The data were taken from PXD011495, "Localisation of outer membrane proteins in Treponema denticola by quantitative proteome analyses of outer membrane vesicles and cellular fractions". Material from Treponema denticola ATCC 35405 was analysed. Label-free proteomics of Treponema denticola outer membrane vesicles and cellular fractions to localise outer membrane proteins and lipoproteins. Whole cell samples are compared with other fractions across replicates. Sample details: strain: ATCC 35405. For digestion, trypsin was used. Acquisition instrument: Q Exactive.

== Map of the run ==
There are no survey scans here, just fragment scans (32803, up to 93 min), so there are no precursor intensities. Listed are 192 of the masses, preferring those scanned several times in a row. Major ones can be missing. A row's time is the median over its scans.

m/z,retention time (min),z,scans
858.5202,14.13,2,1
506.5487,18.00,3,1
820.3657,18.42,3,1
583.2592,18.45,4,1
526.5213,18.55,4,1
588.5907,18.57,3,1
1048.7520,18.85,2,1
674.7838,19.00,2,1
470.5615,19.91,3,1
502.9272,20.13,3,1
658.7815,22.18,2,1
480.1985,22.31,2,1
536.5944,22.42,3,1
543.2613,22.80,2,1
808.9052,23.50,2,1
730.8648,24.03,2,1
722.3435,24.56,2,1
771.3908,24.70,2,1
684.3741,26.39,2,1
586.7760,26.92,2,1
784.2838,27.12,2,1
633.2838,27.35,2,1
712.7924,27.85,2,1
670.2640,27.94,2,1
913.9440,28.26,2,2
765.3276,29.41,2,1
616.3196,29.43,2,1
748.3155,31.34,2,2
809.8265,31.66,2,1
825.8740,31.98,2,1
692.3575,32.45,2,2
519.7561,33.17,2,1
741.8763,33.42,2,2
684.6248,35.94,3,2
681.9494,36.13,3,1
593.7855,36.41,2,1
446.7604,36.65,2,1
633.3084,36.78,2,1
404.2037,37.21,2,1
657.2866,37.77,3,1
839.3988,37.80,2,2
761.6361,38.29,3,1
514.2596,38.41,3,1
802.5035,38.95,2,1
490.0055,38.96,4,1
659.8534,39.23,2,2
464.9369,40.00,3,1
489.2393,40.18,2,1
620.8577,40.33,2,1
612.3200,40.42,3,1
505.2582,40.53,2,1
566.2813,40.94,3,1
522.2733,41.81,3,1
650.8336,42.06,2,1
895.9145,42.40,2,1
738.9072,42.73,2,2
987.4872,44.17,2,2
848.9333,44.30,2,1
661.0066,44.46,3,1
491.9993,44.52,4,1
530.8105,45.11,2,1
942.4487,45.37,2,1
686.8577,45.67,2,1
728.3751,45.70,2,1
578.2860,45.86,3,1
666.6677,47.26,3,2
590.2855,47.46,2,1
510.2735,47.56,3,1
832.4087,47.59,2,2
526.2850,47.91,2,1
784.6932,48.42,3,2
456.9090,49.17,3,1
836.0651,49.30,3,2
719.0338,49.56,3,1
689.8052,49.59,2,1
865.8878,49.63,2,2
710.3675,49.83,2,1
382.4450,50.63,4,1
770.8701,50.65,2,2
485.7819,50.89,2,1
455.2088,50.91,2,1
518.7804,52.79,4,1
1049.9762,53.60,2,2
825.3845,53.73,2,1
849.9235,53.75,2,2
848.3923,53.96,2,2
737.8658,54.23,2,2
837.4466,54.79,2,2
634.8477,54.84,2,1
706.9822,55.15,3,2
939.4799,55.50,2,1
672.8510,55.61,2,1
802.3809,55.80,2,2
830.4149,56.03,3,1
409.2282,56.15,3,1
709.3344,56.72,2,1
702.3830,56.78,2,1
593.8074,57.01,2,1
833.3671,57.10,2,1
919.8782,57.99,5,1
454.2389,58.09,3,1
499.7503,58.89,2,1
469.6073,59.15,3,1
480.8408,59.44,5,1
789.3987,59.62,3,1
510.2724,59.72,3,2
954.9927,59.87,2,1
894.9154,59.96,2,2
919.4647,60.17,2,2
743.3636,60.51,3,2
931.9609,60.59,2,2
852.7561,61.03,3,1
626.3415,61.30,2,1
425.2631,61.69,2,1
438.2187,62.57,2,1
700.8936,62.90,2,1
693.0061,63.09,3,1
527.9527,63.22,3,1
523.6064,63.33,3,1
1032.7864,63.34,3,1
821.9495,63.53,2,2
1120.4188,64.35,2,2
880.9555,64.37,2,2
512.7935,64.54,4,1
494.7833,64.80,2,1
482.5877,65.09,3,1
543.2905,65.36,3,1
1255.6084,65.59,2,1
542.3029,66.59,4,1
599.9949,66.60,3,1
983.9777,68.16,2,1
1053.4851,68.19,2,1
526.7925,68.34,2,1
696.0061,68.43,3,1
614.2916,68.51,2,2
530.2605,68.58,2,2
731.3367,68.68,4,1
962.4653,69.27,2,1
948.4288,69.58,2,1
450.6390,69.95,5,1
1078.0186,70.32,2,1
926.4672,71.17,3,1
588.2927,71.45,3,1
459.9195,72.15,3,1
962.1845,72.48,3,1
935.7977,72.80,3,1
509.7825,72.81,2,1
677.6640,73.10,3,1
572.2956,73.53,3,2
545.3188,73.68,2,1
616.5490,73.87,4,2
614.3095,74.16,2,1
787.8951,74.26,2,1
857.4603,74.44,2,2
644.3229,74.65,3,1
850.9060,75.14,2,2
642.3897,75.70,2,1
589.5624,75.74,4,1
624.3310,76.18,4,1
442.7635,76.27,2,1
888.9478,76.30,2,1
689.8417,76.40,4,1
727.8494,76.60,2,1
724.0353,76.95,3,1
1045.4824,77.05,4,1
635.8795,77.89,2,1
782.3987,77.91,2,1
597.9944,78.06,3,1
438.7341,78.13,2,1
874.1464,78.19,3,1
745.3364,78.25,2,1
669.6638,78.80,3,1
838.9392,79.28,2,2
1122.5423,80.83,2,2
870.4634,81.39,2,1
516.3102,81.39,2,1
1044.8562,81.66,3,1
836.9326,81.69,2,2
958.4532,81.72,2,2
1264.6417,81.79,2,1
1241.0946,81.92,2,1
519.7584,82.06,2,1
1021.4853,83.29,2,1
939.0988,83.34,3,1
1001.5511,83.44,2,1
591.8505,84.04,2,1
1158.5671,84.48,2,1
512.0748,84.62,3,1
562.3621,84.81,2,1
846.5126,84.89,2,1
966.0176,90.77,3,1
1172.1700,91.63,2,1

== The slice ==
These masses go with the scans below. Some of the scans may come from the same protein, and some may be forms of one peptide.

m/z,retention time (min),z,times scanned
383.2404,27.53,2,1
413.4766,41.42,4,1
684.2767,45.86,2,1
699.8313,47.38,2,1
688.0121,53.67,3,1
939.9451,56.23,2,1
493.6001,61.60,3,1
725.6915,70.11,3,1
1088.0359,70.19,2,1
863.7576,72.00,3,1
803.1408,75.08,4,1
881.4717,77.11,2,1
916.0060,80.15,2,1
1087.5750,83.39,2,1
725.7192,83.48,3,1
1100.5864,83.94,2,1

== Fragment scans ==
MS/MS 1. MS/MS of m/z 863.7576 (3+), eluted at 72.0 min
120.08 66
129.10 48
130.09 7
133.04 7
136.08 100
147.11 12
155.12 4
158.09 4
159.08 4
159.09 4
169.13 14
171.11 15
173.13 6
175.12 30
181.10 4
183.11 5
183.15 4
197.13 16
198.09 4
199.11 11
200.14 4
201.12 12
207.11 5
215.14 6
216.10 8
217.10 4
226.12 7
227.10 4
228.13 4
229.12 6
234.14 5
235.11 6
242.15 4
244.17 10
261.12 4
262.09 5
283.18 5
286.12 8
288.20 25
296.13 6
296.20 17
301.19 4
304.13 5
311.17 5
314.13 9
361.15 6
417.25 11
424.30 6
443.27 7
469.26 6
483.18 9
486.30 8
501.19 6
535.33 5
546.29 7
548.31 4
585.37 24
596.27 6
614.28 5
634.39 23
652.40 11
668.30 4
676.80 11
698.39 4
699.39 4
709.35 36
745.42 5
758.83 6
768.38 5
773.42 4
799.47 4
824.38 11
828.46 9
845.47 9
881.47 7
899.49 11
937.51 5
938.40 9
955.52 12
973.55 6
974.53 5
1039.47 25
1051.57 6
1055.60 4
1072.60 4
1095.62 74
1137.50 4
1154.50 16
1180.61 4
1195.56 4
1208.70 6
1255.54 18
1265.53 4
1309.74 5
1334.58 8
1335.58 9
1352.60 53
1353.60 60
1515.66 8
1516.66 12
First choice: EVKPVVFSSVYPTDTNDYEELR at M+2 [very strong, 99%]
Fragment ions:
120.08,imm F
136.08,imm Y
158.09,y1-NH3+
169.13,int PV-CO
171.11,int PT-CO
175.12,y1+
181.10,int PT-H2O
197.13,int PV
198.09,int TN-H2O
199.11,int PT
201.12,a2+
207.11,int FS-CO
216.10,int TN
217.10,int FS-H2O
229.12,b2+
235.11,int FS
261.12,int YP
288.20,y2+
296.13,int PTD-H2O
296.20,int PVV
314.13,int PTD
417.25,y3+
443.27,int PVVF
535.33,b5-H2O+
546.29,y4+
634.39,b6-H2O+
652.40,b6+
668.30,y11-NH3++
676.80,y11++
709.35,y5+
799.47,b7+
824.38,y6+
955.52,b9-H2O+
973.55,b9+
1039.47,y8+
1072.60,b10+
1154.50,y9+
1255.54,y10+
1334.58,y11-H2O+
1335.58,y11-NH3+
1352.60,y11+
1353.60,y11+ isotope
1515.66,y12+
1516.66,y12+ isotope

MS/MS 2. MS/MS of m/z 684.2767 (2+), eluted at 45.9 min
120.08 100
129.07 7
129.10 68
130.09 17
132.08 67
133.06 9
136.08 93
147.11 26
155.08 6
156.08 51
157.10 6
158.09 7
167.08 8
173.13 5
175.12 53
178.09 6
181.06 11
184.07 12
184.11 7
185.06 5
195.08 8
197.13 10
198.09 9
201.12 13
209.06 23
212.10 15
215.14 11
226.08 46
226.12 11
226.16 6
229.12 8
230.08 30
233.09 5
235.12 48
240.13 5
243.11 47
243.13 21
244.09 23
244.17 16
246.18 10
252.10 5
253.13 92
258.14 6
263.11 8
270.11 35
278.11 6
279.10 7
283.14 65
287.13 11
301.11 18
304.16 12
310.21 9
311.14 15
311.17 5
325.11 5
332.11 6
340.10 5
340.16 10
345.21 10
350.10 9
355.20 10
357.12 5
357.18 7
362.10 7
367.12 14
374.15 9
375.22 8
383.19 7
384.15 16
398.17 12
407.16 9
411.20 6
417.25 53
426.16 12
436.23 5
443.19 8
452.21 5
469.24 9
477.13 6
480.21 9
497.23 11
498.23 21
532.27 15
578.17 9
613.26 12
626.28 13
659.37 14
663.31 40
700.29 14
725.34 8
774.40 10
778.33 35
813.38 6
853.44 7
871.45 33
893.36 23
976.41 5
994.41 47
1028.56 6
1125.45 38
First choice: NQMTDDMDIER [strong, 90%]
Fragment ions:
158.09,y1-NH3+
175.12,y1+
226.08,b2-NH3+
243.11,b2+
287.13,y2-NH3+
304.16,y2+
332.11,int TDD
357.12,b3-NH3+
362.10,int DDM
374.15,b3+
417.25,y3+
477.13,int DDMD
532.27,y4+
663.31,y5+
778.33,y6+
893.36,y7+
976.41,y8-H2O+
994.41,y8+
1125.45,y9+

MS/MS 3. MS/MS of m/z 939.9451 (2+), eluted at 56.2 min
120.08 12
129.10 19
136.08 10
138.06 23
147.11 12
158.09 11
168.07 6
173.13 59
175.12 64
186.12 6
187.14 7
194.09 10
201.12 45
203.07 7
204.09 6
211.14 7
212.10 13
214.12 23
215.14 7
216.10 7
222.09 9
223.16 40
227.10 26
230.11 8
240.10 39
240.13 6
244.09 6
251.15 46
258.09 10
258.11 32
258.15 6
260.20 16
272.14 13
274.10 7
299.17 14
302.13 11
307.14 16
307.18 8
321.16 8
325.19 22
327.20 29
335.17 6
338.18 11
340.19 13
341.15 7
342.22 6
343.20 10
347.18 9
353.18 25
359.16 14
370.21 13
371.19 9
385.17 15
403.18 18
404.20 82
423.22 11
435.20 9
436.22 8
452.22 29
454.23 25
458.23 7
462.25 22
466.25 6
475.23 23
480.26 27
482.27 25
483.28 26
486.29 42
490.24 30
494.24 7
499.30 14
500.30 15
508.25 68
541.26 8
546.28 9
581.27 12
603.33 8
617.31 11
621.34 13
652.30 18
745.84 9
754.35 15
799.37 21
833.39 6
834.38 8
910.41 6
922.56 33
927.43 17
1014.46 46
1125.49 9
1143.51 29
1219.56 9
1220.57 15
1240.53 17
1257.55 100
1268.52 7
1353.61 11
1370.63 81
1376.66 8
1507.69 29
First choice: TVSDVGVGDTITDAAAPC(cam)K at M+2 [strong, 90%]
Fragment ions:
129.10,y1-H2O+
147.11,y1+
173.13,a2+
201.12,b2+
307.14,y2+
385.17,b4-H2O+
403.18,b4+
404.20,y3+
475.23,y4+
541.26,b6-H2O+
546.28,y5+
617.31,y6+
833.39,y8+
1219.56,y12+
1220.57,y12+ isotope

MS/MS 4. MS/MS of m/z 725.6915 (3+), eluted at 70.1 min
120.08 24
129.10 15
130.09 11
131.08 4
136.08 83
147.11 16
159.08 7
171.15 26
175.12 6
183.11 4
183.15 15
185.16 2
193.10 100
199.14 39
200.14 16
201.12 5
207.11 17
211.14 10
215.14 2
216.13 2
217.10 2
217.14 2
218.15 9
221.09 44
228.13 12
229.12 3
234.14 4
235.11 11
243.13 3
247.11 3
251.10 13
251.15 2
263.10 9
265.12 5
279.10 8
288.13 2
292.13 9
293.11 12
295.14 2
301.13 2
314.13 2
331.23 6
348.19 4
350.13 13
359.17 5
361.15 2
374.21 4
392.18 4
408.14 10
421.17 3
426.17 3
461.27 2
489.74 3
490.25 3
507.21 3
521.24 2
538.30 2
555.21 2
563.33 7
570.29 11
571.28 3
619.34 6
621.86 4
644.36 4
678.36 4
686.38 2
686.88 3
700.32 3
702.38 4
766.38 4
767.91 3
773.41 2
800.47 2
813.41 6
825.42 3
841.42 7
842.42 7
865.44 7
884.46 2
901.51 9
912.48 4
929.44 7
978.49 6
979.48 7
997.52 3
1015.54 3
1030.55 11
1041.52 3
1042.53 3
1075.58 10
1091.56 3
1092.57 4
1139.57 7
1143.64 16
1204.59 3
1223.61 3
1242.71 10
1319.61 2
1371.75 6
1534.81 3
First choice: GYASFDYEVIETRPTDLAK [very strong, 99%]
Fragment ions:
120.08,imm F
129.10,y1-H2O+
130.09,y1-NH3+
131.08,int AS-CO
136.08,imm Y
147.11,y1+
159.08,int AS
193.10,a2+
200.14,y2-H2O+
201.12,y2-NH3+
207.11,int YA-CO
215.14,int IE-CO
218.15,y2+
221.09,b2+
229.12,int EV
235.11,int YA
243.13,int IE
251.10,int DY-CO
263.10,int FD
265.12,int YE-CO
279.10,int DY
292.13,b3+
293.11,int YE
314.13,int PTD
331.23,y3+
350.13,int SFD
361.15,b4-H2O+
392.18,int YEV
408.14,int DYE
421.17,int ASFD
426.17,int FDY
507.21,int DYEV
555.21,int FDYE
621.86,y11++
644.36,y6+
686.38,y12++
686.88,y12++ isotope
767.91,y13++
800.47,y7+
825.42,y14++
901.51,y8+
1030.55,y9+
1143.64,y10+
1242.71,y11+
1371.75,y12+
1534.81,y13+

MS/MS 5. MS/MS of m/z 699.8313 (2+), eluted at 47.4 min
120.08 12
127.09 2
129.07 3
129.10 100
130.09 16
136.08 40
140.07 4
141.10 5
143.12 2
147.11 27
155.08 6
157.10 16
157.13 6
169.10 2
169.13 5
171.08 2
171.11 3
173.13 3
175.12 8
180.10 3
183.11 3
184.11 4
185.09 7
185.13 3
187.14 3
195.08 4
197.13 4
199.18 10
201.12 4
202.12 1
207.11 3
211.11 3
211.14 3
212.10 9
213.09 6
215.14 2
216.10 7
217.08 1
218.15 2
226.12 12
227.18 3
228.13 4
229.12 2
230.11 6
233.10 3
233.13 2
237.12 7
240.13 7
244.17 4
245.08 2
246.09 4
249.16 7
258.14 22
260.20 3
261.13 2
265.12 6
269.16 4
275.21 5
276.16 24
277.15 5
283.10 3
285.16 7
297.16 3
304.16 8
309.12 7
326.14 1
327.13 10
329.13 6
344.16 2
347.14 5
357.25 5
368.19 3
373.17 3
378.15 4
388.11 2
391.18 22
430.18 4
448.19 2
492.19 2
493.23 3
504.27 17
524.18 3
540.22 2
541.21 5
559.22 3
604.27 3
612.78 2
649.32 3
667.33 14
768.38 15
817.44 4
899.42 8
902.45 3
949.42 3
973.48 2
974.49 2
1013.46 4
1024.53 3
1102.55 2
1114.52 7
First choice: GVQTNMTYLDEK [very strong, 99%]
Fragment ions:
129.10,a2+
130.09,y1-NH3+
136.08,imm Y
147.11,y1+
157.10,b2+
201.12,int LD-CO
202.12,int QT-CO
212.10,int QT-H2O
216.10,int TN
217.08,int DE-CO
228.13,int VQ
229.12,int LD
230.11,int QT
233.10,int MT
237.12,int TY-CO
245.08,int DE
246.09,int NM
249.16,int YL-CO
258.14,y2-H2O+
265.12,int TY
276.16,y2+
277.15,int YL
285.16,b3+
326.14,int QTN-H2O
329.13,int TNM-H2O
344.16,int QTN
347.14,int TNM
368.19,b4-H2O+
373.17,y3-H2O+
391.18,y3+
448.19,int TNMT
493.23,int TYLD
504.27,y4+
612.78,y10-H2O++
649.32,y5-H2O+
667.33,y5+
768.38,y6+
899.42,y7+
1013.46,y8+
1114.52,y9+

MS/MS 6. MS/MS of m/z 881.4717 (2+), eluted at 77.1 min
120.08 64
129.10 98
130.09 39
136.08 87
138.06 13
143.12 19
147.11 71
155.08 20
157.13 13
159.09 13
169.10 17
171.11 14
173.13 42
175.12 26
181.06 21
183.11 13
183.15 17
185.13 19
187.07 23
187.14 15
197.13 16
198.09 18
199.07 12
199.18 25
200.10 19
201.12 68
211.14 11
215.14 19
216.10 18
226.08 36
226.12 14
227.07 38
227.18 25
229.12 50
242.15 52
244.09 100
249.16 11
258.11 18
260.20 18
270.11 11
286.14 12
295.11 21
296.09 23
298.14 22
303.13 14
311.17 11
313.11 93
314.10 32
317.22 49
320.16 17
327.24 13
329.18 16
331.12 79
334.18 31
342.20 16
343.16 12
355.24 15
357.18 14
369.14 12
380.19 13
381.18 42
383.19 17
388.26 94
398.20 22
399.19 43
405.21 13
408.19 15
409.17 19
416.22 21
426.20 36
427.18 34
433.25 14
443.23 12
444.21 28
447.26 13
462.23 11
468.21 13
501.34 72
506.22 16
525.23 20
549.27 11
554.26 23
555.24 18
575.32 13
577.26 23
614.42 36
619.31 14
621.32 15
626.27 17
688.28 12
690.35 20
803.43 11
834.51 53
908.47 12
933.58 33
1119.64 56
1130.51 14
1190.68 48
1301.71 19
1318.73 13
First choice: QDSLQAGEVGYIIAGIK [very strong, 99%]
Fragment ions:
129.10,y1-H2O+
130.09,y1-NH3+
136.08,imm Y
143.12,int GI-CO
147.11,y1+
157.13,int IA-CO
171.11,int GI
173.13,int SL-CO
183.11,int SL-H2O
185.13,int IA
187.07,int GE
199.18,int II-CO
200.10,int QA
201.12,int SL
216.10,a2+
226.08,b2-H2O+
227.07,b2-NH3+
227.18,int II
229.12,int EV
242.15,int LQ
244.09,b2+
258.11,int AGE
260.20,y2+
286.14,int GEV
303.13,a3+
311.17,int SLQ-H2O
313.11,b3-H2O+
314.10,b3-NH3+
317.22,y3+
320.16,int VGY
329.18,int SLQ
331.12,b3+
334.18,int GYI
343.16,int GEVG
355.24,int IIAG
357.18,int AGEV
388.26,y4+
426.20,b4-H2O+
427.18,b4-NH3+
433.25,int VGYI
444.21,b4+
447.26,int GYII
501.34,y5+
554.26,b5-H2O+
555.24,b5-NH3+
614.42,y6+
626.27,b6-NH3+
834.51,y8+
933.58,y9+
1119.64,y11+
1130.51,b11-H2O+
1190.68,y12+
1301.71,y13-NH3+
1318.73,y13+

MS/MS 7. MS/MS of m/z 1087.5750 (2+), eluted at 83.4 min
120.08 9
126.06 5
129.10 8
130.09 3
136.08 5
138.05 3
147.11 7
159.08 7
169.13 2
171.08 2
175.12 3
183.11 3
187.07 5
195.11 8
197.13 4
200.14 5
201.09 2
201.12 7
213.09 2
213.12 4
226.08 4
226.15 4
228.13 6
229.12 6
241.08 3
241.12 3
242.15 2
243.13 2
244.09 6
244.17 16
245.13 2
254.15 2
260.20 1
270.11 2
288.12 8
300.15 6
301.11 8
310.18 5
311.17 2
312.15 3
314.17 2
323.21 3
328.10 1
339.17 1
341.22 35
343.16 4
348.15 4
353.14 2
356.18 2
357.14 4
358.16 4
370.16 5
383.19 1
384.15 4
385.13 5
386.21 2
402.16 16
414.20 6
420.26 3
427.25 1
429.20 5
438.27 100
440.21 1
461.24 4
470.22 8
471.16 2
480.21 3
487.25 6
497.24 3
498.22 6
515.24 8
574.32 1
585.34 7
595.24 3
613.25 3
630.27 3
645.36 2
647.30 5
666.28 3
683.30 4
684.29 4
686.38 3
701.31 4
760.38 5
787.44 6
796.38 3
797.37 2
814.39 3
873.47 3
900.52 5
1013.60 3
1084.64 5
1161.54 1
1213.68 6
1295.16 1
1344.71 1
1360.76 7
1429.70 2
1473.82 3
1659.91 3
First choice: TGENIDALFEAIITTFPPPK [very strong, 99%]
Fragment ions:
120.08,imm F
129.10,y1-H2O+
130.09,y1-NH3+
147.11,y1+
159.08,b2+
187.07,int GE
195.11,int PP
200.14,int NI-CO
201.09,int EA
201.12,int ID-CO
226.08,int EN-H2O
226.15,y2-H2O+
228.13,int NI
229.12,int ID
244.09,int EN
244.17,y2+
245.13,int FP
270.11,b3-H2O+
288.12,b3+
300.15,int IDA
301.11,int GEN
314.17,int EAI
323.21,y3-H2O+
341.22,y3+
343.16,int NID
348.15,int FEA
384.15,b4-H2O+
385.13,b4-NH3+
402.16,b4+
414.20,int GENI
420.26,y4-H2O+
438.27,y4+
461.24,int ALFE
487.25,a5+
497.24,b5-H2O+
498.22,b5-NH3+
515.24,b5+
585.34,y5+
613.25,b6-NH3+
630.27,b6+
683.30,b7-H2O+
684.29,b7-NH3+
686.38,y6+
701.31,b7+
787.44,y7+
796.38,b8-H2O+
797.37,b8-NH3+
814.39,b8+
900.52,y8+
1013.60,y9+
1084.64,y10+
1161.54,b11+
1213.68,y11+
1360.76,y12+
1473.82,y13+
1659.91,y15+

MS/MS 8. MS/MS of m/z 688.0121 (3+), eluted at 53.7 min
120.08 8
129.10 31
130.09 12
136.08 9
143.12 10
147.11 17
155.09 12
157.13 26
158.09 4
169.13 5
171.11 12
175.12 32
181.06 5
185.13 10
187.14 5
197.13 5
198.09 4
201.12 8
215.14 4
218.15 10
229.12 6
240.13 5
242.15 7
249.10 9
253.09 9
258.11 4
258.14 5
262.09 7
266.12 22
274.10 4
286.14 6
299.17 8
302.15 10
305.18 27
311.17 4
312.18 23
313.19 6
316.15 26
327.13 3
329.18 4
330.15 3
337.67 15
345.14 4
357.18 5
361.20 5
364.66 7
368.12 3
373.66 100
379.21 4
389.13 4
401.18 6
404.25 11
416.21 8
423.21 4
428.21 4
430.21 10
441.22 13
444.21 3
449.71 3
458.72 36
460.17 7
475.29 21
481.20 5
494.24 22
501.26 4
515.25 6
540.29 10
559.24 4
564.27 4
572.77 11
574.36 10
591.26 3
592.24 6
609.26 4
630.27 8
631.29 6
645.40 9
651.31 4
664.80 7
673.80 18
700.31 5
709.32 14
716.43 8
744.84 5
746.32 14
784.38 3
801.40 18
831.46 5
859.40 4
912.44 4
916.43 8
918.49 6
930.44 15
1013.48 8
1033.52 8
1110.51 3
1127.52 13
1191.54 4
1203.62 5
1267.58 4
First choice: HQIDHDLGLDSDAAVAVSAK [very strong, 99%]
Fragment ions:
129.10,y1-H2O+
130.09,y1-NH3+
143.12,int LG-CO
147.11,y1+
171.11,int LG
201.12,y2-NH3+
218.15,y2+
229.12,int ID
240.13,int AVS-H2O
242.15,int QI
249.10,b2-NH3+
253.09,int DH
258.11,int DAA
258.14,int AVS
266.12,b2+
274.10,int SDA
286.14,int DLG
305.18,y3+
313.19,int AAVA
316.15,b5++
329.18,int AVSA
345.14,int SDAA
357.18,int QID
361.20,b3-H2O+
364.66,b6-H2O++
368.12,int DHD
373.66,b6++
379.21,b3+
389.13,int DSDA
404.25,y4+
430.21,b7++
449.71,b8-H2O++
458.72,b8++
475.29,y5+
481.20,int IDHD
494.24,b4+
572.77,b10++
574.36,y6+
631.29,b5+
645.40,y7+
664.80,b12-H2O++
673.80,b12++
700.31,b13-H2O++
709.32,b13++
716.43,y8+
744.84,b14++
746.32,b6+
831.46,y9+
859.40,b7+
916.43,b8+
918.49,y10+
1033.52,y11+
1203.62,y13+

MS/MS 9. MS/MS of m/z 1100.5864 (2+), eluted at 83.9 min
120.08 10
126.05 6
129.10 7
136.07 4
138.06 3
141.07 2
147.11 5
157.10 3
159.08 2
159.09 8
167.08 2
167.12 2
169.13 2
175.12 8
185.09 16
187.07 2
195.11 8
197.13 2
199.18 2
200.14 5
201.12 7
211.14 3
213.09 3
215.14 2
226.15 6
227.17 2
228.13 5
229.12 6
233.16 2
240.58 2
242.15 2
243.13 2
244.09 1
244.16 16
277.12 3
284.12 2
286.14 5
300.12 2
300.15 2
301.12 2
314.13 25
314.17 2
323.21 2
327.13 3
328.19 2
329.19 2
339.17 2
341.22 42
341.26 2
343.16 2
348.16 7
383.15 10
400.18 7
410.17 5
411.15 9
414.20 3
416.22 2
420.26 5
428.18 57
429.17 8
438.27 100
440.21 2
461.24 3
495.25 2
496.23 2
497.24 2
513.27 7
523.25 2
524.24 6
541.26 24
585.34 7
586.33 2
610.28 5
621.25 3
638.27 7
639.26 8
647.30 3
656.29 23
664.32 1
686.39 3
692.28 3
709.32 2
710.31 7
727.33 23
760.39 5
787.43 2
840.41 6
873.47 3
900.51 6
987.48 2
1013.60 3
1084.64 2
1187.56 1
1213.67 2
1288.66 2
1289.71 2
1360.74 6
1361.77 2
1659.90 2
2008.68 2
Compared with scan 7, the neutral mass is about 26.02 Da heavier. The peaks in common include that scan's y6+, y7+, y8+, y9+, y10+, y11+, y12+ and y15+. Moved by the same mass: that scan's b3+ to 314.13, b4+ to 428.18, b5+ to 541.26, b6+ to 656.29, b7+ to 727.33.
First choice: (+26)-TGENIDALFEAIITTFPPPK [strong, 85%]
Fragment ions:
120.08,imm F
129.10,y1-H2O+
147.11,y1+
157.10,a2+
159.08,int GE-CO
167.08,b2-H2O+
167.12,int PP-CO
185.09,b2+
187.07,int GE
195.11,int PP
197.13,int IT-H2O
199.18,int II-CO
200.14,int NI-CO
201.12,int ID-CO
215.14,int IT
226.15,y2-H2O+
227.17,int II
228.13,int NI
229.12,int ID
244.09,int EN
244.16,y2+
277.12,int FE
286.14,a3+
300.15,int IDA
301.12,int GEN
314.13,b3+
314.17,int EAI
323.21,y3-H2O+
341.22,y3+
343.16,int NID
348.16,int FEA
400.18,a4+
410.17,b4-H2O+
411.15,b4-NH3+
414.20,int GENI
420.26,y4-H2O+
428.18,b4+
438.27,y4+
461.24,int ALFE
513.27,a5+
523.25,b5-H2O+
524.24,b5-NH3+
541.26,b5+
585.34,y5+
638.27,b6-H2O+
639.26,b6-NH3+
656.29,b6+
686.39,y6+
709.32,b7-H2O+
710.31,b7-NH3+
727.33,b7+
787.43,y7+
840.41,b8+
900.51,y8+
987.48,b9+
1013.60,y9+
1084.64,y10+
1187.56,b11+
1213.67,y11+
1360.74,y12+
1659.90,y15+

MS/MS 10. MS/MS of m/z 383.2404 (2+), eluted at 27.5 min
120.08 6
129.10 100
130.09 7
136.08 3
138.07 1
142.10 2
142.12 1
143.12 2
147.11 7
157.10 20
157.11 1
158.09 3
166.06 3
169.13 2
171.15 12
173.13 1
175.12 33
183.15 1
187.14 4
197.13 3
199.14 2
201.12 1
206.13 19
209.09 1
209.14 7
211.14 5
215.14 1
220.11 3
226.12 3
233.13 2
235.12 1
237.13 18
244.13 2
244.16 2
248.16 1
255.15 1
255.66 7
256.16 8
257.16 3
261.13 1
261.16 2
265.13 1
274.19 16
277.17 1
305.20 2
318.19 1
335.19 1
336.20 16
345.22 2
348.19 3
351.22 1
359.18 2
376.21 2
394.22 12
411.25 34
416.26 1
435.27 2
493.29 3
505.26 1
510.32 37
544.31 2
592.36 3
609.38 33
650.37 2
First choice: GVVVHVR [very strong, 98%]
Fragment ions:
129.10,a2+
157.10,b2+
157.11,y1-H2O+
158.09,y1-NH3+
171.15,int VV-CO
175.12,y1+
199.14,int VV
209.14,int VH-CO
237.13,int VH
255.66,y4++
256.16,b3+
257.16,y2-NH3+
274.19,y2+
305.20,y5++
336.20,int VVH
394.22,y3-NH3+
411.25,y3+
435.27,int VVVH
493.29,y4-NH3+
510.32,y4+
592.36,y5-NH3+
609.38,y5+

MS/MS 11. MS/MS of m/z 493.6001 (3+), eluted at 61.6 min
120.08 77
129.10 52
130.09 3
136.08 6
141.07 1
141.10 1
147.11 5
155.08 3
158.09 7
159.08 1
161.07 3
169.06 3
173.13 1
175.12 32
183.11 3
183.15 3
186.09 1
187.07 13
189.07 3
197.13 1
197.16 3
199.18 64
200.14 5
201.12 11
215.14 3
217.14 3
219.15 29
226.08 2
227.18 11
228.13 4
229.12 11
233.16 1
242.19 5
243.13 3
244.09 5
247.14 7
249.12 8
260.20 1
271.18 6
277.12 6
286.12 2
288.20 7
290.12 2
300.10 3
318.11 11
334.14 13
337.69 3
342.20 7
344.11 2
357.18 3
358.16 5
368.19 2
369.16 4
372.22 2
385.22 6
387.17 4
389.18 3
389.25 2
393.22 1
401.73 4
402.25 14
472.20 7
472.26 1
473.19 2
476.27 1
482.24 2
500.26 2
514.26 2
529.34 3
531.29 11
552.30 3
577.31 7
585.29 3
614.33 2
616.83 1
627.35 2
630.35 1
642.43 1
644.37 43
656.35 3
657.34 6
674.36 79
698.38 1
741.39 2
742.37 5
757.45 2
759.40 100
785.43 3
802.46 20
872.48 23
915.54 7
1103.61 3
First choice: VFEGMIKPGMTIR [very strong, 99%]
Fragment ions:
120.08,imm F
158.09,y1-NH3+
175.12,y1+
219.15,a2+
247.14,b2+
271.18,y2-NH3+
286.12,int PGM
288.20,y2+
290.12,int GMT
300.10,int EGM-H2O
318.11,int EGM
334.14,int FEG
337.69,y6++
372.22,y3-NH3+
387.17,int PGMT
389.25,y3+
393.22,y7-NH3++
401.73,y7++
500.26,int PGMTI
552.30,y10++
577.31,y5+
616.83,y11++
656.35,y6-H2O+
657.34,y6-NH3+
674.36,y6+
785.43,y7-NH3+
802.46,y7+
915.54,y8+
1103.61,y10+

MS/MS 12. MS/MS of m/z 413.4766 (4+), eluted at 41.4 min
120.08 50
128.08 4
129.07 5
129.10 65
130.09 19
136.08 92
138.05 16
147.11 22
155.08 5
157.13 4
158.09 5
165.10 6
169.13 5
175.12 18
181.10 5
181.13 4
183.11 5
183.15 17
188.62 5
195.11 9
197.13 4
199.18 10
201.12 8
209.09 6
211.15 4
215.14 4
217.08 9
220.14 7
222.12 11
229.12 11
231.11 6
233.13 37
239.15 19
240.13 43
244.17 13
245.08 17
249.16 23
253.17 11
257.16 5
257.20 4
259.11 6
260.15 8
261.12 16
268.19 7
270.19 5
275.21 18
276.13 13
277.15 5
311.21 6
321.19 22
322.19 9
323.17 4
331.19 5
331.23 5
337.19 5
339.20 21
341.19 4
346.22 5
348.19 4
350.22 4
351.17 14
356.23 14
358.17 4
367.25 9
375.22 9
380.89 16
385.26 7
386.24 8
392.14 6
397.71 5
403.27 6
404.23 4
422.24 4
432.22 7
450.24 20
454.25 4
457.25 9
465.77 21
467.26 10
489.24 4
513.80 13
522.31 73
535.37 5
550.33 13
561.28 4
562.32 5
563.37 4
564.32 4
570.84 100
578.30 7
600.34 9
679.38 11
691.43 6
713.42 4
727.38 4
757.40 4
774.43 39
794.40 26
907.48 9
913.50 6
First choice: QKVQPYLDEFQKK [very strong, 99%]
Fragment ions:
120.08,b2-H2O++
129.10,y1-H2O+
130.09,y1-NH3+
136.08,imm Y
147.11,y1+
239.15,b2-H2O+
240.13,b2-NH3+
257.16,b2+
257.20,y2-H2O+
275.21,y2+
331.19,y5-H2O++
339.20,b3-NH3+
356.23,b3+
385.26,y3-H2O+
386.24,y3-NH3+
392.14,int DEF
397.71,y6++
403.27,y3+
404.23,int FQK
454.25,y7++
467.26,b4-NH3+
489.24,int PYLD
550.33,y4+
564.32,b5-NH3+
679.38,y5+
727.38,b6-NH3+
794.40,y6+
907.48,y7+

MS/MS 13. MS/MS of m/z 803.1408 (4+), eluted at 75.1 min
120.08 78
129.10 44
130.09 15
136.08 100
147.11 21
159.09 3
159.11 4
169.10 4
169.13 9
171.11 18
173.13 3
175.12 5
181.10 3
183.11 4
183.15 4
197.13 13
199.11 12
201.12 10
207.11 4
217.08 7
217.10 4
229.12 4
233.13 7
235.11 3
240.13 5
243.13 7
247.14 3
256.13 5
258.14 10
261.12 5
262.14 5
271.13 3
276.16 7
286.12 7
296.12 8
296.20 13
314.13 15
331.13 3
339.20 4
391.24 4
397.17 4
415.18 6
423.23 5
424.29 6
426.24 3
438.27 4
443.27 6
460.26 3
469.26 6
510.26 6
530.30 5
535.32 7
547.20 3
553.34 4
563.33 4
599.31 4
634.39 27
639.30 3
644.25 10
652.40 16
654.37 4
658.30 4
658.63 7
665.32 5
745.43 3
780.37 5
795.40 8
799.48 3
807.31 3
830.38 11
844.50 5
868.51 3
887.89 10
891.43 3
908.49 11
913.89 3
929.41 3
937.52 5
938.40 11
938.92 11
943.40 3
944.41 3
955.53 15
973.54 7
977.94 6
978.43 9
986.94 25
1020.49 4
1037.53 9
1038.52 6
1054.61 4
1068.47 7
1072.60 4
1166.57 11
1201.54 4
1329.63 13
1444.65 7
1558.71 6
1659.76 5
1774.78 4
First choice: EVKPVVFSSVYPTDTNDYEELRESFEK at M+2 [very strong, 99%]
Fragment ions:
120.08,imm F
129.10,y1-H2O+
130.09,y1-NH3+
136.08,imm Y
147.11,y1+
169.13,int PV-CO
171.11,int PT-CO
181.10,int PT-H2O
197.13,int PV
199.11,int PT
201.12,a2+
207.11,int FS-CO
229.12,b2+
233.13,int YP-CO
235.11,int FS
243.13,int EL
247.14,int VF
258.14,y2-H2O+
261.12,int YP
276.16,y2+
296.12,int PTD-H2O
296.20,int PVV
314.13,int PTD
331.13,int DTN
339.20,b3-H2O+
391.24,b7-H2O++
415.18,int PTDT
423.23,y3+
424.29,int VKPV
443.27,int PVVF
510.26,y4+
530.30,int PVVFS
535.32,b5-H2O+
553.34,b5+
634.39,b6-H2O+
639.30,y5+
644.25,int PTDTND
652.40,b6+
658.30,y16+++
658.63,y16+++ isotope
665.32,y10++
795.40,y6+
799.48,b7+
830.38,y13++
887.89,y14++
908.49,y7+
929.41,y15-H2O++
955.53,b9-H2O+
973.54,b9+
977.94,y16-H2O++
978.43,y16-NH3++
986.94,y16++
1020.49,y8-NH3+
1037.53,y8+
1054.61,b10-H2O+
1068.47,y17++
1072.60,b10+
1166.57,y9+
1329.63,y10+
1444.65,y11+
1558.71,y12+
1659.76,y13+
1774.78,y14+

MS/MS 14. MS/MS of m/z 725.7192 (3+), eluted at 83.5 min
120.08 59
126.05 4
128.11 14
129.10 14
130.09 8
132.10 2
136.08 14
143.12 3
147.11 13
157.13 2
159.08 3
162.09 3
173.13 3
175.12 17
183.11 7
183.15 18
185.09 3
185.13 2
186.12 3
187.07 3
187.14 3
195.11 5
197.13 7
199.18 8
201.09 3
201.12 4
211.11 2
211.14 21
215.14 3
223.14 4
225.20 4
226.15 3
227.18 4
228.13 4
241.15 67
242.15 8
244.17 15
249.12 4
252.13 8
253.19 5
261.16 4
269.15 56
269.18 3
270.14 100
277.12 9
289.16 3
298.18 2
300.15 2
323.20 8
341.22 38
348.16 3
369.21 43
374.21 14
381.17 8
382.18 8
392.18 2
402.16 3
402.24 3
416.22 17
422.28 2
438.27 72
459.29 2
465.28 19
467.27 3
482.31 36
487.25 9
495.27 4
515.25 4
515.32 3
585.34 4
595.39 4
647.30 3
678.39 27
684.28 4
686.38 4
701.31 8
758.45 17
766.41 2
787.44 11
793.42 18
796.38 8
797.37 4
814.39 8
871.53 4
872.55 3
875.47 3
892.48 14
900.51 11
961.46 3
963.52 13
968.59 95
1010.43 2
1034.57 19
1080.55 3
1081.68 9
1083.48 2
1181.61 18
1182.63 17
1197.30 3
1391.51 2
First choice: TGENIDALFEAIITTFPPPK at M+1 [very strong, 99%]
Fragment ions:
120.08,imm F
129.10,y1-H2O+
130.09,y1-NH3+
147.11,y1+
159.08,b2+
226.15,y2-H2O+
244.17,y2+
300.15,int IDA
323.20,y3-H2O+
341.22,y3+
348.16,int FEA
402.16,b4+
438.27,y4+
487.25,a5+
515.25,b5+
585.34,y5+
684.28,b7-NH3+
686.38,y6+
701.31,b7+
787.44,y7+
796.38,b8-H2O+
797.37,b8-NH3+
814.39,b8+
900.51,y8+
961.46,b9+

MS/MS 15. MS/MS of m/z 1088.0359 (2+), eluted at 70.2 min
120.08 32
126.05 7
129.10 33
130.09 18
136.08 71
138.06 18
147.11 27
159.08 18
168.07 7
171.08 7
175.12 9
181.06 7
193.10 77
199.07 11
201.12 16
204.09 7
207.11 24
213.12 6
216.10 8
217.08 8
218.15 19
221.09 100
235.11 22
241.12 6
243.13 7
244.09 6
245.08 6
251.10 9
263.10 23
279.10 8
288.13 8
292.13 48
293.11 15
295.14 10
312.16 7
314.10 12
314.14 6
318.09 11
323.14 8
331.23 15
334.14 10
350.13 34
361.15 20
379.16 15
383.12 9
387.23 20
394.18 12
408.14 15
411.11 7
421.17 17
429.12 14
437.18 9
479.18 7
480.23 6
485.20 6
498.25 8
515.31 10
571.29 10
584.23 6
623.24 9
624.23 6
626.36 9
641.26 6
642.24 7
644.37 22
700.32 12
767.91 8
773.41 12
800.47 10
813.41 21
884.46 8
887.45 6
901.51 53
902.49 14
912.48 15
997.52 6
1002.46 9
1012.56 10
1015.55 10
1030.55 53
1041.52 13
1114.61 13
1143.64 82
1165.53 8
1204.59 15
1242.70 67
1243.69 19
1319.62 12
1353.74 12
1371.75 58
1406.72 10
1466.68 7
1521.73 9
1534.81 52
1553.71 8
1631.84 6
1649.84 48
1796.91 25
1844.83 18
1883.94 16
Same neutral mass as scan 4, in a different charge state and at about the same time. Shared peaks include that scan's y7+, y8+, y9+, y10+, y11+, y12+, y13+ and y13++.
First choice: GYASFDYEVIETRPTDLAK [very strong, 99%]
Fragment ions:
120.08,imm F
129.10,y1-H2O+
130.09,y1-NH3+
136.08,imm Y
147.11,y1+
159.08,int AS
193.10,a2+
199.07,int TD-H2O
201.12,y2-NH3+
207.11,int YA-CO
217.08,int TD
218.15,y2+
221.09,b2+
235.11,int YA
243.13,int IE
251.10,int DY-CO
263.10,int FD
279.10,int DY
292.13,b3+
293.11,int YE
314.14,int PTD
331.23,y3+
350.13,int SFD
361.15,b4-H2O+
379.16,b4+
408.14,int DYE
421.17,int ASFD
623.24,b6-H2O+
641.26,b6+
644.37,y6+
767.91,y13++
800.47,y7+
901.51,y8+
1030.55,y9+
1143.64,y10+
1242.70,y11+
1353.74,y12-H2O+
1371.75,y12+
1534.81,y13+
1631.84,y14-H2O+
1649.84,y14+
1796.91,y15+
1844.83,b16+
1883.94,y16+

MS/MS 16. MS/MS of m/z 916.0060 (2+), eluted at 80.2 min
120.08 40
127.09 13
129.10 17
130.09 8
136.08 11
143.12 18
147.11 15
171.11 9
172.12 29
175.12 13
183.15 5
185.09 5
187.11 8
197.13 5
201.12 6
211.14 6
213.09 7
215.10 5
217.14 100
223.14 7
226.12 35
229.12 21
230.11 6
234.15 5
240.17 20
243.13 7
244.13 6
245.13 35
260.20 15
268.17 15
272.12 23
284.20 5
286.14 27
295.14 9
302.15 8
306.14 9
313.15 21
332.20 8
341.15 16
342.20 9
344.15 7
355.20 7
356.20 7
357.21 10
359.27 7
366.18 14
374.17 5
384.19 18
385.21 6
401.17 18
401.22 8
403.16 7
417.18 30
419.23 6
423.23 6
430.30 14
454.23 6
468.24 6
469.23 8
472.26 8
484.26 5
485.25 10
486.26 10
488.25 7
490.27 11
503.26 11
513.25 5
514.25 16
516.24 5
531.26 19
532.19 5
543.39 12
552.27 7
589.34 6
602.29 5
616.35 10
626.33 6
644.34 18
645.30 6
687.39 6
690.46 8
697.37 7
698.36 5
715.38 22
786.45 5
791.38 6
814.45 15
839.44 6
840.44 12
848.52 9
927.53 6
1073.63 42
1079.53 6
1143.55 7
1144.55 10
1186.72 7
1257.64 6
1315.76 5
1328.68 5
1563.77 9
First choice: MIGDVELPQSAFLAVLK [very strong, 99%]
Fragment ions:
120.08,imm F
129.10,y1-H2O+
130.09,y1-NH3+
147.11,y1+
217.14,a2+
245.13,b2+
260.20,y2+
272.12,int GDV
284.20,int LAV
286.14,int IGD
295.14,int PQS-H2O
302.15,b3+
306.14,int SAF
313.15,int PQS
332.20,int AFL
342.20,int VEL
344.15,int DVE
359.27,y3+
384.19,int PQSA
385.21,int IGDV
401.17,int GDVE
417.18,b4+
419.23,int SAFL
430.30,y4+
488.25,a5+
516.24,b5+
531.26,int PQSAF
543.39,y5+
644.34,int PQSAFL
645.30,b6+
690.46,y6+
848.52,y8+
1073.63,y10+
1186.72,y11+
1315.76,y12+

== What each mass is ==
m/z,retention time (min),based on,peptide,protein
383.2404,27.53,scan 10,GVVVHVR,lepA
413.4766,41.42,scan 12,QKVQPYLDEFQKK,-
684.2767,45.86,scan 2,NQMTDDMDIER,lepA
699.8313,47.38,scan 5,GVQTNMTYLDEK,lepA
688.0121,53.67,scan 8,HQIDHDLGLDSDAAVAVSAK,lepA
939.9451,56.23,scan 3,TVSDVGVGDTITDAAAPC(cam)K at M+2,lepA
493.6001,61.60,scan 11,VFEGMIKPGMTIR,lepA
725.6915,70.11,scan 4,GYASFDYEVIETRPTDLAK,lepA
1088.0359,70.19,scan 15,GYASFDYEVIETRPTDLAK,lepA
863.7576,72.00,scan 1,EVKPVVFSSVYPTDTNDYEELR at M+2,lepA
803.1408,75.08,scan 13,EVKPVVFSSVYPTDTNDYEELRESFEK at M+2,lepA
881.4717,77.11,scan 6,QDSLQAGEVGYIIAGIK,lepA
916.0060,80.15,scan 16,MIGDVELPQSAFLAVLK,lepA
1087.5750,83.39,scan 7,TGENIDALFEAIITTFPPPK,lepA
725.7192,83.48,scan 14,TGENIDALFEAIITTFPPPK at M+1,lepA
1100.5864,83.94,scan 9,(+26)-TGENIDALFEAIITTFPPPK,lepA

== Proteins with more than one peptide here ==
- Scans 1, 2, 3, 4, 5, 6, 7, 8, 9, 10, 11, 13, 14, 15 and 16: 12 peptides of Elongation factor 4 (lepA, P60794). These scans cover residues 41-51, 148-187, 208-227, 250-285, 293-319, 430-441, 468-486 and 581-597 of its 601 residues.